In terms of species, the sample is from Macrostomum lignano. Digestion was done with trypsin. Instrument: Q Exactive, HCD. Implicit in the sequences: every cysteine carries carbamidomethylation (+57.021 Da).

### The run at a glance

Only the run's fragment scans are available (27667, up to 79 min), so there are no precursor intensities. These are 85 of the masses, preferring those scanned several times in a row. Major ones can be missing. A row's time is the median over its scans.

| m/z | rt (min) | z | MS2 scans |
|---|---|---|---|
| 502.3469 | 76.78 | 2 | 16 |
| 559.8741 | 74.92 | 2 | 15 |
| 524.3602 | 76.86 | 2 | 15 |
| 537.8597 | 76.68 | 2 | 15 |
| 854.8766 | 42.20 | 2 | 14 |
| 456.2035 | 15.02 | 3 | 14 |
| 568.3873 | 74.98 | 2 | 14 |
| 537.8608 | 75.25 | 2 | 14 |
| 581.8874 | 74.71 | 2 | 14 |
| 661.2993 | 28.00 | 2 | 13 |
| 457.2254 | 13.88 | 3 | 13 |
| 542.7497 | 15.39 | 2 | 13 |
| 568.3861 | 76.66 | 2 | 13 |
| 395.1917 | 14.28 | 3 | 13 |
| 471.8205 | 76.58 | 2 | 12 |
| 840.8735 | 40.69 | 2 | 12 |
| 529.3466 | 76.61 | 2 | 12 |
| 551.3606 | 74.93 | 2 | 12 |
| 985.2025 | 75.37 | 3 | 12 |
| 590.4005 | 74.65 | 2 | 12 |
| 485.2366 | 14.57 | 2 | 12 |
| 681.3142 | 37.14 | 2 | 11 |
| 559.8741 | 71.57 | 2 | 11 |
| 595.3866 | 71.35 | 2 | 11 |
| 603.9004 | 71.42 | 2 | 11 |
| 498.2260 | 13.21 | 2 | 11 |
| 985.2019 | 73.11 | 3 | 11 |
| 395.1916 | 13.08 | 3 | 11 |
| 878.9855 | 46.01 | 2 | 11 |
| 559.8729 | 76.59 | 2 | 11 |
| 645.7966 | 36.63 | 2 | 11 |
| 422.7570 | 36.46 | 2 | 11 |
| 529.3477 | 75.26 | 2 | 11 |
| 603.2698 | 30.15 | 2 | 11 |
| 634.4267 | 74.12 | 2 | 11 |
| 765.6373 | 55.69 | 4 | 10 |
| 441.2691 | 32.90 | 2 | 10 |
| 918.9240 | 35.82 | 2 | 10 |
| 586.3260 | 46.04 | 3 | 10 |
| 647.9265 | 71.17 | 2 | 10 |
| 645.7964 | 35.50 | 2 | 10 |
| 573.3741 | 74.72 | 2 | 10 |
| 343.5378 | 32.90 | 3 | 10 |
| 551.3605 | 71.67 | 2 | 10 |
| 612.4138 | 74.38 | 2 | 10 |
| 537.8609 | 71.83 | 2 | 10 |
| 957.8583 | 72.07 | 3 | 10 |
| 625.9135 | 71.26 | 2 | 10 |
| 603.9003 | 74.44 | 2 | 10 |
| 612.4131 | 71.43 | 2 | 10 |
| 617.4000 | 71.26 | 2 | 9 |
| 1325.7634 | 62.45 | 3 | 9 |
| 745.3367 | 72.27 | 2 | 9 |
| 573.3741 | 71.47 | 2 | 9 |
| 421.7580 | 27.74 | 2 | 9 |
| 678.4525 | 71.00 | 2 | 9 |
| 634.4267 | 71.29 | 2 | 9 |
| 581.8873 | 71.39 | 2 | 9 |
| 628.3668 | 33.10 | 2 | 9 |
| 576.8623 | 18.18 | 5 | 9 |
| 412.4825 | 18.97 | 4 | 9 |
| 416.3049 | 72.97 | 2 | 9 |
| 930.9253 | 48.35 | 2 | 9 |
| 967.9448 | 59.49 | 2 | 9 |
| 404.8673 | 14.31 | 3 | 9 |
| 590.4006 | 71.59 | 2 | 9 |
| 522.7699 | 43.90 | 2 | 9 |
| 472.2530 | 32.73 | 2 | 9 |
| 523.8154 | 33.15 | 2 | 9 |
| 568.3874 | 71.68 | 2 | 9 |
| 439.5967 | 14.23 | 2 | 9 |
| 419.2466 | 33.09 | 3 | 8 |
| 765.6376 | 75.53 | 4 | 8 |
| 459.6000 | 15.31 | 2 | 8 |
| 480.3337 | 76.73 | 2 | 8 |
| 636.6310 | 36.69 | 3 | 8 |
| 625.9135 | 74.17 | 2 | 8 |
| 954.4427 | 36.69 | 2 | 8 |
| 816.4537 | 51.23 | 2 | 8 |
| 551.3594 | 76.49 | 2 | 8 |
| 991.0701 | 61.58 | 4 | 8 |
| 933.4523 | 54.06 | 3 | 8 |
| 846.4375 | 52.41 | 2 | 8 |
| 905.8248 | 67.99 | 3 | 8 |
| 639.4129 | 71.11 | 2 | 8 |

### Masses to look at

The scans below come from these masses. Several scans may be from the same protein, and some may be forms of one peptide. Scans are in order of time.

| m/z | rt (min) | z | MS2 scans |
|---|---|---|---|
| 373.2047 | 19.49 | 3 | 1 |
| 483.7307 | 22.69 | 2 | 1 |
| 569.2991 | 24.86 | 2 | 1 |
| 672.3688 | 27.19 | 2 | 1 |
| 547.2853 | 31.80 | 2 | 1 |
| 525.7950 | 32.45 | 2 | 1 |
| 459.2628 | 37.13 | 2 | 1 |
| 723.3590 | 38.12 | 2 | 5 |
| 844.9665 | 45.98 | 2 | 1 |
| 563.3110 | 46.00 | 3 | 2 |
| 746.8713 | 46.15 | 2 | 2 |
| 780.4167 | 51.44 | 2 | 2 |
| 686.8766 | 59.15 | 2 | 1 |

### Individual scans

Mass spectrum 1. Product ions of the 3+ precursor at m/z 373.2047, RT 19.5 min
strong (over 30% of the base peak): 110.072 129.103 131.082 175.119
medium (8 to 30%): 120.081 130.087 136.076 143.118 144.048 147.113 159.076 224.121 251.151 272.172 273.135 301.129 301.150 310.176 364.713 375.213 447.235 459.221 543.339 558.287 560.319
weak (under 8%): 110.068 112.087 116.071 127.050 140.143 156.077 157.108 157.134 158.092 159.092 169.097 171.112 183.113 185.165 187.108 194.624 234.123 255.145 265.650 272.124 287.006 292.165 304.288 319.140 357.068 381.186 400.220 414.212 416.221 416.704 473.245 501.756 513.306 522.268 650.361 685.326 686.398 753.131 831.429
Ion assignments:
imm. H: 110.072
y1-18: 129.103
y1-17: 130.087
a2: 131.082
imm. Y: 136.076
y1: 147.113
b2: 159.076
y3^2: 224.121
GDV internal: 272.124
y2-18: 292.165
KGD internal: 301.150
y2: 310.176
KGDV internal: 400.220
LHY internal: 414.212
y7^2: 416.221
y3: 447.235
b5: 459.221
b6: 558.287
y4: 560.319
y7: 831.429
Peptide: SAKGDVLHYK
Confidence in the match: very high, 99%
Other possibilities: none
Protein: Peptidyl-prolyl cis-trans isomerase (BOX15_Mlig012324g1, A0A267GXI0)

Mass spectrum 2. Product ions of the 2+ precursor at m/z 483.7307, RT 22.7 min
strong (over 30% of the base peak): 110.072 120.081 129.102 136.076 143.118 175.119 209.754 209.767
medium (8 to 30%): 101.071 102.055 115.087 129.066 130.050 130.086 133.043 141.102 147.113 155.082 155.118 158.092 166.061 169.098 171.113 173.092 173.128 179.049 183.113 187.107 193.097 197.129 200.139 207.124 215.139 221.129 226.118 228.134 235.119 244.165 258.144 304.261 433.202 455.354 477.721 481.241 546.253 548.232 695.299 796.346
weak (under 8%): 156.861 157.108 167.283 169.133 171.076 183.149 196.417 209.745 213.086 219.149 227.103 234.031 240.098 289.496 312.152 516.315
Ion assignments:
imm. E: 102.055
imm. F: 120.081
a2: 143.118
y1-18: 157.108
y1-17: 158.092
b2: 171.113
y1: 175.119
a3: 244.165
y3: 433.202
y4: 548.232
y5: 695.299
y6: 796.346
Peptide: VATFDEER
Confidence in the match: very high, 98%
Other possibilities: none
Protein: Intermediate filament b-like protein (if1, W0GAA8)

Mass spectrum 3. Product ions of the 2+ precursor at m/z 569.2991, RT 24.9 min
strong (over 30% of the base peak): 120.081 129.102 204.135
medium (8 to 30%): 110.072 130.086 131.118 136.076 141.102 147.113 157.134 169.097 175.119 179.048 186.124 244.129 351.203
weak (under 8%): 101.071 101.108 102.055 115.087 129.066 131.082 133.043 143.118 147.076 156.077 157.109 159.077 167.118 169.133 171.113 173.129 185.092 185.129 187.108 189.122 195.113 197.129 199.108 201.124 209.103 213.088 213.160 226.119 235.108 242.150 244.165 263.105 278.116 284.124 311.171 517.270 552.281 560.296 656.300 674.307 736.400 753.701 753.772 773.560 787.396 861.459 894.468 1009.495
Ion assignments:
a1: 101.108
imm. F: 120.081
y1-18: 129.102
y1-17: 130.086
y1: 147.113
y2-18: 186.124
y2-17: 187.108
y2: 204.135
b2-18: 226.119
b2: 244.129
b3-17: 284.124
y3: 351.203
prec-18^2: 560.296
b8-18: 656.300
b8: 674.307
y8: 736.400
b9: 787.396
y10: 894.468
y11: 1009.495
Peptide: KDGTGGASIFGK
Confidence in the match: very high, 99%
Other possibilities: none
Protein: Peptidyl-prolyl cis-trans isomerase (BOX15_Mlig012324g1, A0A267GXI0)

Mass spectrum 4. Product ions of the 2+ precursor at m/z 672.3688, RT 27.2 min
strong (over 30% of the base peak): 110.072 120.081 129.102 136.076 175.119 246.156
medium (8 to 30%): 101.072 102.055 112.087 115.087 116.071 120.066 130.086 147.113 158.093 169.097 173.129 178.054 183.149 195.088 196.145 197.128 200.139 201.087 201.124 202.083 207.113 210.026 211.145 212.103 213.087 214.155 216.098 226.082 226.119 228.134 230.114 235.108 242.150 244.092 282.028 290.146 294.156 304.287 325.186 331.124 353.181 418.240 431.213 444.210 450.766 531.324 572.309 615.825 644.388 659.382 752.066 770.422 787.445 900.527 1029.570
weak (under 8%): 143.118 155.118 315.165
Ion assignments:
imm. Q: 101.072
imm. E: 102.055
imm. R-17: 112.087
y1-17: 158.093
a2: 173.129
y1: 175.119
b2: 201.124
y2: 290.146
b3: 315.165
SNE internal: 331.124
y3: 418.240
b4: 444.210
y7^2: 450.766
y4: 531.324
y9^2: 572.309
y10^2: 615.825
y5: 659.382
y6-17: 770.422
y6: 787.445
y7: 900.527
y8: 1029.570
Peptide: LSNELQQLKDR
Confidence in the match: very high, 99%
Other possibilities: none
Protein: Intermediate filament b-like protein (if1, W0GAA8)

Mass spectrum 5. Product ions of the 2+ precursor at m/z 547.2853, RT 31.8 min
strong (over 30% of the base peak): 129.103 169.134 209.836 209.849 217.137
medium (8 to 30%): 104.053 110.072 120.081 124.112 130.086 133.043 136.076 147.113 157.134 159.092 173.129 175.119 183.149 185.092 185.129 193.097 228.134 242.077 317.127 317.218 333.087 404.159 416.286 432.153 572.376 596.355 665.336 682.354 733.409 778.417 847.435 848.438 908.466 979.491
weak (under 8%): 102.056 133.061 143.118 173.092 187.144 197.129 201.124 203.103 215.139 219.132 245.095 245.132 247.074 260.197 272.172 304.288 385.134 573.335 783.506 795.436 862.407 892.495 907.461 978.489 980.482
Ion assignments:
imm. M: 104.053
y1-18: 129.103
y1-17: 130.086
imm. C(cam): 133.043
y1: 147.113
a2: 217.137
b2: 245.132
y2: 260.197
CGV internal: 317.127
y3: 317.218
DCG internal: 333.087
y4: 416.286
DCGV internal: 432.153
y6: 572.376
y8: 847.435
y8 iso1: 848.438
Peptide: IMDCGVVGIK via the M+2 peak
Confidence in the match: very high, 99%
Other possibilities: none
Protein: Peptidyl-prolyl cis-trans isomerase (BOX15_Mlig012324g1, A0A267GXI0)

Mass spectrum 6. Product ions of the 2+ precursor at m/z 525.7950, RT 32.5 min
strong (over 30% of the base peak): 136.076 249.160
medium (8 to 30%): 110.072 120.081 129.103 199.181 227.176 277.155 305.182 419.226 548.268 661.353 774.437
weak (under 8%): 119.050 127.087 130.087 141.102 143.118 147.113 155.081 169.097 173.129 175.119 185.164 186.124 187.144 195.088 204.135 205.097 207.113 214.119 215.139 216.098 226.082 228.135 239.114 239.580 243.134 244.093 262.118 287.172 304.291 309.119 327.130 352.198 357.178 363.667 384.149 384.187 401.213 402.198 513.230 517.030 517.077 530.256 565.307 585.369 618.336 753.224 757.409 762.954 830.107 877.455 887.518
Ion assignments:
y1-18: 129.103
y1-17: 130.087
imm. Y: 136.076
y1: 147.113
y2-18: 186.124
IL-28 internal: 199.181
y2: 204.135
LE-28 internal: 215.139
NT internal: 216.098
EN-18 internal: 226.082
IL internal: 227.176
LE internal: 243.134
EN internal: 244.093
a2: 249.160
b2: 277.155
y3-18: 287.172
y3: 305.182
LEN internal: 357.178
y4-18: 401.213
y4-17: 402.198
y4: 419.226
y5-18: 530.256
y5: 548.268
y6: 661.353
y7-17: 757.409
y7: 774.437
y8: 887.518
Peptide: YILLENTGK
Confidence in the match: very high, 99%
Other possibilities: none
Protein: Intermediate filament b-like protein (if1, W0GAA8)

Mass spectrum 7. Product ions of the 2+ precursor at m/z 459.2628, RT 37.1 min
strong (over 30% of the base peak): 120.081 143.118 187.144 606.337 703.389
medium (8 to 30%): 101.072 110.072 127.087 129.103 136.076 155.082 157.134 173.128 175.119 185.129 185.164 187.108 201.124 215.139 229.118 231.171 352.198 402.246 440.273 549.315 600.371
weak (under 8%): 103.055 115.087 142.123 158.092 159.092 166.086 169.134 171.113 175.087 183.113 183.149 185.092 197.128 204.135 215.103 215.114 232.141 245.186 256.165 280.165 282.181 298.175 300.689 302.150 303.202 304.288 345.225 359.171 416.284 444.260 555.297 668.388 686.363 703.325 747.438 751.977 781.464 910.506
Ion assignments:
imm. F: 120.081
PG-28 internal: 127.087
GI-28 internal: 143.118
PG internal: 155.082
y1-17: 158.092
GI internal: 171.113
y1: 175.119
a2: 187.144
b2-18: 197.128
y2-17: 215.114
b2: 215.139
y2: 232.141
PGF internal: 302.150
y3: 345.225
y7^2: 352.198
PGFG internal: 359.171
y4: 402.246
y5: 549.315
b6-18: 555.297
y6: 606.337
y7-17: 686.363
y7: 703.389
Peptide: TLPGFGIGR
Confidence in the match: very high, 99%
Other possibilities: none
Protein: Intermediate filament b-like protein (if1, W0GAA8)

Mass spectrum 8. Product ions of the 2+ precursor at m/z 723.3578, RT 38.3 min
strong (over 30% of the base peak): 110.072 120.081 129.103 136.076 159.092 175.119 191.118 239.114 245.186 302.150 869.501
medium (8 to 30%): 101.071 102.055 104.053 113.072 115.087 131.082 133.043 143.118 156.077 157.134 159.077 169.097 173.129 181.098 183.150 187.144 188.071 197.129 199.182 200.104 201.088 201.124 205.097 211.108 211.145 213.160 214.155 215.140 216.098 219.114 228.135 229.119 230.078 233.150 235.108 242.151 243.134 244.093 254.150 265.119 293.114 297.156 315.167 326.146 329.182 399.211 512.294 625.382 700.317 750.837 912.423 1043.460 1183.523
Ion assignments:
imm. E: 102.055
imm. H: 110.072
imm. F: 120.081
y1: 175.119
a2: 191.118
b2: 219.114
y3: 399.211
y4: 512.294
y5: 625.382
y7: 869.501
Peptide: AFNDEPFILSHR
Confidence in the match: high, 90%
Other possibilities: none
Protein: Peptidyl-prolyl cis-trans isomerase (BOX15_Mlig012324g1, A0A267GXI0)

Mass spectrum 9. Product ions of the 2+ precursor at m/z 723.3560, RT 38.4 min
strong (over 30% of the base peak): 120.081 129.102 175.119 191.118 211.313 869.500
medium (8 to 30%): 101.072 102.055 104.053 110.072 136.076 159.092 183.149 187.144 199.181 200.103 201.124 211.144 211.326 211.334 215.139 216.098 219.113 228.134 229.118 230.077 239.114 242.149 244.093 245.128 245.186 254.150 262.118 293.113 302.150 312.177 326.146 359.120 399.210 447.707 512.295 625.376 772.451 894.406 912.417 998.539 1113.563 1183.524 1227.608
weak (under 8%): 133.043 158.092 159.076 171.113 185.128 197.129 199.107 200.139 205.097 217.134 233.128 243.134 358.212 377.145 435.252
Same precursor as scan 8 and at about the same time. The peaks in common include scan 8's b2, y1, y3, y4, y5 and y7.
Ion assignments:
imm. E: 102.055
imm. H: 110.072
imm. F: 120.081
y1-17: 158.092
y1: 175.119
a2: 191.118
LS internal: 201.124
PF-28 internal: 217.134
b2: 219.113
ND internal: 230.077
PF internal: 245.128
FN internal: 262.118
y2: 312.177
PFI internal: 358.212
NDE internal: 359.120
FND internal: 377.145
y3: 399.210
y7^2: 435.252
y4: 512.295
y5: 625.376
y6: 772.451
y7: 869.500
y8: 998.539
y9: 1113.563
y10: 1227.608
Peptide: AFNDEPFILSHR
Confidence in the match: high, 90%
Other possibilities: none
Protein: Peptidyl-prolyl cis-trans isomerase (BOX15_Mlig012324g1, A0A267GXI0)

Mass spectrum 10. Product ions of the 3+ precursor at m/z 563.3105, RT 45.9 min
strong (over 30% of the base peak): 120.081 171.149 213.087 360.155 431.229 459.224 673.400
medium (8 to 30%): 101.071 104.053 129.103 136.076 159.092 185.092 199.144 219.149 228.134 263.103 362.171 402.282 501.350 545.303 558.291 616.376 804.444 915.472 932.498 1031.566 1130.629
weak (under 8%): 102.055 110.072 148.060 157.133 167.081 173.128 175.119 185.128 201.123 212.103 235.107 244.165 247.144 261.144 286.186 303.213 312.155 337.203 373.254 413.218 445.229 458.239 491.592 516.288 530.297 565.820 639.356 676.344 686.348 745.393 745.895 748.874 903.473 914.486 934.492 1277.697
Ion assignments:
imm. Q: 101.071
imm. M: 104.053
imm. F: 120.081
y1-18: 129.103
a2: 171.149
PD-28 internal: 185.092
b2: 199.144
PD internal: 213.087
FV-28 internal: 219.149
VQ internal: 228.134
DF-28 internal: 235.107
FV internal: 247.144
DF internal: 263.103
y2-17: 286.186
y2: 303.213
VPD internal: 312.155
y6^2: 337.203
PDF internal: 360.155
DFV internal: 362.171
y3: 402.282
y8-17^2: 458.239
VPDF internal: 459.224
y4: 501.350
y9^2: 516.288
a5: 530.297
b5: 558.291
y10^2: 565.820
y5: 616.376
y11^2: 639.356
y6: 673.400
PDFVVQ internal: 686.348
y13^2: 745.393
y13^2 iso1: 745.895
y7: 804.444
y8-18: 914.486
y8-17: 915.472
y8: 932.498
y9: 1031.566
y10: 1130.629
y11: 1277.697
Peptide: VVPDFVVQMGDVVRK
Confidence in the match: very high, 99%
Other possibilities: none
Protein: Peptidyl-prolyl cis-trans isomerase (BOX15_Mlig012324g1, A0A267GXI0)

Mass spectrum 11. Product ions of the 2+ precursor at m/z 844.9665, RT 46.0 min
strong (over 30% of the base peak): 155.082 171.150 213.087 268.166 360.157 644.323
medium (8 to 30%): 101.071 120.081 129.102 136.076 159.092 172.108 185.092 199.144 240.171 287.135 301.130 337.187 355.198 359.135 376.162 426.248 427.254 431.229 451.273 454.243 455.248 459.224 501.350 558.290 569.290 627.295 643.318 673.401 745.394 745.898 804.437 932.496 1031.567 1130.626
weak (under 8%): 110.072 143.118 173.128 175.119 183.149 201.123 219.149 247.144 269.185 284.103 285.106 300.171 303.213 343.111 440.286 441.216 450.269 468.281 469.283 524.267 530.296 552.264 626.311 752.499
Ion assignments:
imm. Q: 101.071
imm. F: 120.081
y1-18: 129.102
a2: 171.150
b2: 199.144
y2: 303.213
y4: 501.350
a5: 530.296
b5: 558.290
y6: 673.401
y13^2: 745.394
y13^2 iso1: 745.898
y7: 804.437
y8: 932.496
y9: 1031.567
y10: 1130.626
Peptide: VVPDFVVQMGDVVRK via the M+1 peak
Confidence in the match: very high, 98%
Other possibilities: none
Protein: Peptidyl-prolyl cis-trans isomerase (BOX15_Mlig012324g1, A0A267GXI0)

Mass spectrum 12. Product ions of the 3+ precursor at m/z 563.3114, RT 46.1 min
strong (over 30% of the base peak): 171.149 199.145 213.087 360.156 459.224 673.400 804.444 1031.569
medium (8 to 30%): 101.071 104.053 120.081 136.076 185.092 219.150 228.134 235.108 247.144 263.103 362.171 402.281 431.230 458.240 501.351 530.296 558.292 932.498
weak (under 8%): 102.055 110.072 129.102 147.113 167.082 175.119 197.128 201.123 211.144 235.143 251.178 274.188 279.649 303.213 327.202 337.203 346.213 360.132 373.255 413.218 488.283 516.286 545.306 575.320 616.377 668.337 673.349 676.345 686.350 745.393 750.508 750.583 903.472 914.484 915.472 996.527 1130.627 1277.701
The same precursor as scan 10 and at about the same time. The peaks in common include scan 10's y6^2, y7, y8, y9, y9^2, y10, y11 and y13^2.
Ion assignments:
imm. Q: 101.071
imm. M: 104.053
imm. F: 120.081
y1-18: 129.102
y1: 147.113
a2: 171.149
PD-28 internal: 185.092
VP internal: 197.128
b2: 199.145
PD internal: 213.087
FV-28 internal: 219.150
VQ internal: 228.134
DF-28 internal: 235.108
FV internal: 247.144
y4^2: 251.178
DF internal: 263.103
y2: 303.213
VVQ internal: 327.202
y6^2: 337.203
FVV internal: 346.213
PDF internal: 360.156
DFV internal: 362.171
y3: 402.281
y8-17^2: 458.240
VPDF internal: 459.224
y4: 501.351
y9^2: 516.286
a5: 530.296
b5: 558.292
y5: 616.377
y6: 673.400
PDFVVQ internal: 686.350
y13^2: 745.393
y7: 804.444
y8-18: 914.484
y8-17: 915.472
y8: 932.498
y9: 1031.569
y10: 1130.627
y11: 1277.701
Peptide: VVPDFVVQMGDVVRK
Confidence in the match: very high, 99%
Other possibilities: none
Protein: Peptidyl-prolyl cis-trans isomerase (BOX15_Mlig012324g1, A0A267GXI0)

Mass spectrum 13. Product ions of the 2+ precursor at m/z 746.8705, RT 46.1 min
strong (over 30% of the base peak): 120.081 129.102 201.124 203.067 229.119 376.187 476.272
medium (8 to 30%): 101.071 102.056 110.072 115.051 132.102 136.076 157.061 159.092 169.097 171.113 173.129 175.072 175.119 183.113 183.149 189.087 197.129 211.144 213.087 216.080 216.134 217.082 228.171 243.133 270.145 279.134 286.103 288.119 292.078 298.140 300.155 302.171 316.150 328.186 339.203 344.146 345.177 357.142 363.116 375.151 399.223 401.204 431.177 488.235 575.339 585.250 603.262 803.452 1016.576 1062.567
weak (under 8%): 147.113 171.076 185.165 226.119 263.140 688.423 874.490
Ion assignments:
imm. E: 102.056
y1: 132.102
a2: 175.072
b2: 203.067
y2-18: 243.133
TAD internal: 288.119
b3-18: 298.140
ADL internal: 300.155
b3: 316.150
DLV internal: 328.186
DLD internal: 344.146
KSE internal: 345.177
DSTA internal: 375.151
ADLV internal: 399.223
TADL internal: 401.204
b4: 431.177
y4: 476.272
y5: 575.339
y6: 688.423
y7: 803.452
y8: 874.490
y10: 1062.567
Peptide: SDLDSTADLVKSEL
Confidence in the match: very high, 99%
Other possibilities: none
Protein: Peptidyl-prolyl cis-trans isomerase (BOX15_Mlig012324g1, A0A267GXI0)

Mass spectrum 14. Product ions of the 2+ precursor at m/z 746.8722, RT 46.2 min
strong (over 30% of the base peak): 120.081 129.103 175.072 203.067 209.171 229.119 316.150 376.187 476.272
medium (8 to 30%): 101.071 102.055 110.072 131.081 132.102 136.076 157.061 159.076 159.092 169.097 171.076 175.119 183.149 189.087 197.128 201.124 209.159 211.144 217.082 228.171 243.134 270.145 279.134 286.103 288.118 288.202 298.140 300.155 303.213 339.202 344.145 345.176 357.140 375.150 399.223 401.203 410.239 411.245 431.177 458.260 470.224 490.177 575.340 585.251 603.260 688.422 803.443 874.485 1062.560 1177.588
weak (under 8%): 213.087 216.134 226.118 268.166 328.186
The same precursor as scan 13 and at about the same time. Shared peaks include that scan's b4, y1, y4, y5, y6, y7, y8 and y10.
Ion assignments:
imm. E: 102.055
y1: 132.102
a2: 175.072
b2: 203.067
y2-18: 243.134
TAD internal: 288.118
b3-18: 298.140
ADL internal: 300.155
b3: 316.150
DLV internal: 328.186
DLD internal: 344.145
KSE internal: 345.176
DSTA internal: 375.150
ADLV internal: 399.223
TADL internal: 401.203
b4: 431.177
y4-18: 458.260
y4: 476.272
y5: 575.340
y6: 688.422
y7: 803.443
y8: 874.485
y10: 1062.560
y11: 1177.588
Peptide: SDLDSTADLVKSEL
Confidence in the match: very high, 99%
Other possibilities: none
Protein: Peptidyl-prolyl cis-trans isomerase (BOX15_Mlig012324g1, A0A267GXI0)

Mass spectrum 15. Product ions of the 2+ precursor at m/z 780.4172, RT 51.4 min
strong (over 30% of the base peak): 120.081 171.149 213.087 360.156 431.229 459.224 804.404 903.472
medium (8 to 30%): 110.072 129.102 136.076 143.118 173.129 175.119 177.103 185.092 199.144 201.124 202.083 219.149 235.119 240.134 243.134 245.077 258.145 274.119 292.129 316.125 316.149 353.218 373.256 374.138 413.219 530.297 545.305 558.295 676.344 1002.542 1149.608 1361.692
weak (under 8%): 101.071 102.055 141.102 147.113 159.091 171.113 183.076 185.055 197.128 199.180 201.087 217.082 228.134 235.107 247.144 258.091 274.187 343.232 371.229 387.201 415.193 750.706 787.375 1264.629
Compared with scan 10, this peptide measures about 128.09 Da lighter. Recurring here: scan 10's b2 and b5. Moved by the same mass: that scan's y2 to 175.119 (y1 here), y3 to 274.187 (y2 here), y4 to 373.256 (y3 here), y6 to 545.305 (y5 here), y7 to 676.344 (y6 here).
Ion assignments:
imm. Q: 101.071
imm. F: 120.081
a2: 171.149
y1: 175.119
b2: 199.144
y2: 274.187
PDF internal: 360.156
y3: 373.256
VPDF internal: 459.224
a5: 530.297
y5: 545.305
b5: 558.295
y6: 676.344
y7-17: 787.375
y7: 804.404
y8: 903.472
y9: 1002.542
y10: 1149.608
y11: 1264.629
y12: 1361.692
Peptide: VVPDFVVQMGDVVR
Confidence in the match: very high, 99%
Other possibilities: none
Protein: Peptidyl-prolyl cis-trans isomerase (BOX15_Mlig012324g1, A0A267GXI0)

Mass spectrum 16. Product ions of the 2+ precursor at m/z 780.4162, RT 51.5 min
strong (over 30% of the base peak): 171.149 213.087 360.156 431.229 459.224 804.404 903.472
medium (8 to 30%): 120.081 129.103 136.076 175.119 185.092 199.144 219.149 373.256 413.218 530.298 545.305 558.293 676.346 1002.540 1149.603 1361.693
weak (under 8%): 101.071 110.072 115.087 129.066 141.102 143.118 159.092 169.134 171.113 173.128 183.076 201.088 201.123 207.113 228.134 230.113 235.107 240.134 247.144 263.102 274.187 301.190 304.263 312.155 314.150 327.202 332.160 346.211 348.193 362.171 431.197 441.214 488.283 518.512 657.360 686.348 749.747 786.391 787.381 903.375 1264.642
The same precursor as scan 15 and at about the same time. Recurring here: scan 15's y5, y6, y7, y8, y9, y10, y11 and y12.
Ion assignments:
imm. Q: 101.071
imm. F: 120.081
a2: 171.149
y1: 175.119
PD-28 internal: 185.092
b2: 199.144
PD internal: 213.087
FV-28 internal: 219.149
VQ internal: 228.134
DF-28 internal: 235.107
FV internal: 247.144
DF internal: 263.102
y2: 274.187
VPD internal: 312.155
VVQ internal: 327.202
FVV internal: 346.211
PDF internal: 360.156
DFV internal: 362.171
y3: 373.256
VPDF internal: 459.224
y4: 488.283
a5: 530.298
y5: 545.305
b5: 558.293
b6: 657.360
y6: 676.346
PDFVVQ internal: 686.348
y7-18: 786.391
y7-17: 787.381
y7: 804.404
y8: 903.472
y9: 1002.540
y10: 1149.603
y11: 1264.642
y12: 1361.693
Peptide: VVPDFVVQMGDVVR
Confidence in the match: very high, 99%
Other possibilities: none
Protein: Peptidyl-prolyl cis-trans isomerase (BOX15_Mlig012324g1, A0A267GXI0)

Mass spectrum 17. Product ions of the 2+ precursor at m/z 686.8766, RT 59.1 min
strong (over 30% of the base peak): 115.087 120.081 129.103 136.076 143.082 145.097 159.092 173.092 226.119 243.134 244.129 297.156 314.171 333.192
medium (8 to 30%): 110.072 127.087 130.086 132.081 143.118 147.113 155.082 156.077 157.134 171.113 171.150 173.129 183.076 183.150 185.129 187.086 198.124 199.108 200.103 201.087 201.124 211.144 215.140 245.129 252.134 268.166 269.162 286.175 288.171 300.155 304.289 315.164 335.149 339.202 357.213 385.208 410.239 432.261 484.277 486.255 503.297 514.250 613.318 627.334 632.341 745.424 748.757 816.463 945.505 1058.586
Ion assignments:
a2: 115.087
y1-18: 129.103
y1-17: 130.086
b2: 143.082
AV-28 internal: 143.118
AT-28 internal: 145.097
y1: 147.113
AT-18 internal: 155.082
AL-28 internal: 157.134
imm. W: 159.092
AV internal: 171.113
AT internal: 173.092
EA-18 internal: 183.076
AL internal: 185.129
EA internal: 201.087
LE-28 internal: 215.140
b3-18: 226.119
LE internal: 243.134
b3: 244.129
TAL-18 internal: 268.166
TAL internal: 286.175
b4-18: 297.156
EAV internal: 300.155
ALE internal: 314.171
b4: 315.164
y2: 333.192
ATAL internal: 357.213
ALEA internal: 385.208
b5-18: 410.239
y3: 432.261
y4: 503.297
y5: 632.341
y6: 745.424
y7: 816.463
y8: 945.505
y9: 1058.586
Peptide: AATALEALEAVWK
Confidence in the match: very high, 99%
Other possibilities: none
Protein: N-terminal acetyltransferase B complex subunit MDM20 homolog (A0A1I8GP12)

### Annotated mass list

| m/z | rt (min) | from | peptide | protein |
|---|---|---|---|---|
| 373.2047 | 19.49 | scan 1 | SAKGDVLHYK | Peptidyl-prolyl cis-trans isomerase (A0A267GXI0) |
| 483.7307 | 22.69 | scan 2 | VATFDEER | if1 |
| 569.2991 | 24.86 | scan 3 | KDGTGGASIFGK | Peptidyl-prolyl cis-trans isomerase (A0A267GXI0) |
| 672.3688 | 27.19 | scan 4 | LSNELQQLKDR | if1 |
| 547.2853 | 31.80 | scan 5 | IMDCGVVGIK via the M+2 peak | Peptidyl-prolyl cis-trans isomerase (A0A267GXI0) |
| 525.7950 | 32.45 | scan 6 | YILLENTGK | if1 |
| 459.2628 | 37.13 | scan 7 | TLPGFGIGR | if1 |
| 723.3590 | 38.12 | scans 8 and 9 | AFNDEPFILSHR | Peptidyl-prolyl cis-trans isomerase (A0A267GXI0) |
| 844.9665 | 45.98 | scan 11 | VVPDFVVQMGDVVRK via the M+1 peak | Peptidyl-prolyl cis-trans isomerase (A0A267GXI0) |
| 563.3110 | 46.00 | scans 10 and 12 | VVPDFVVQMGDVVRK | Peptidyl-prolyl cis-trans isomerase (A0A267GXI0) |
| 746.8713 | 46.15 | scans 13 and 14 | SDLDSTADLVKSEL | Peptidyl-prolyl cis-trans isomerase (A0A267GXI0) |
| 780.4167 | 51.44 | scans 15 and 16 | VVPDFVVQMGDVVR | Peptidyl-prolyl cis-trans isomerase (A0A267GXI0) |
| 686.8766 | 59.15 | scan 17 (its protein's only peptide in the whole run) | AATALEALEAVWK | N-terminal acetyltransferase B complex subunit MDM20 homolog (A0A1I8GP12) (rests on one peptide) |

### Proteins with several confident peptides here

- Scans 1, 3, 5, 8, 9, 10, 11, 12, 13, 14, 15 and 16: 7 peptides of Peptidyl-prolyl cis-trans isomerase (BOX15_Mlig012324g1, A0A267GXI0). These scans cover residues 88-97, 104-141, 208-217 and 225-238 of its 238 residues.
- Scans 2, 4, 6 and 7: 4 peptides of Intermediate filament b-like protein (if1, W0GAA8). These scans cover residues 35-43, 110-120, 206-213 and 505-513 of its 604 residues.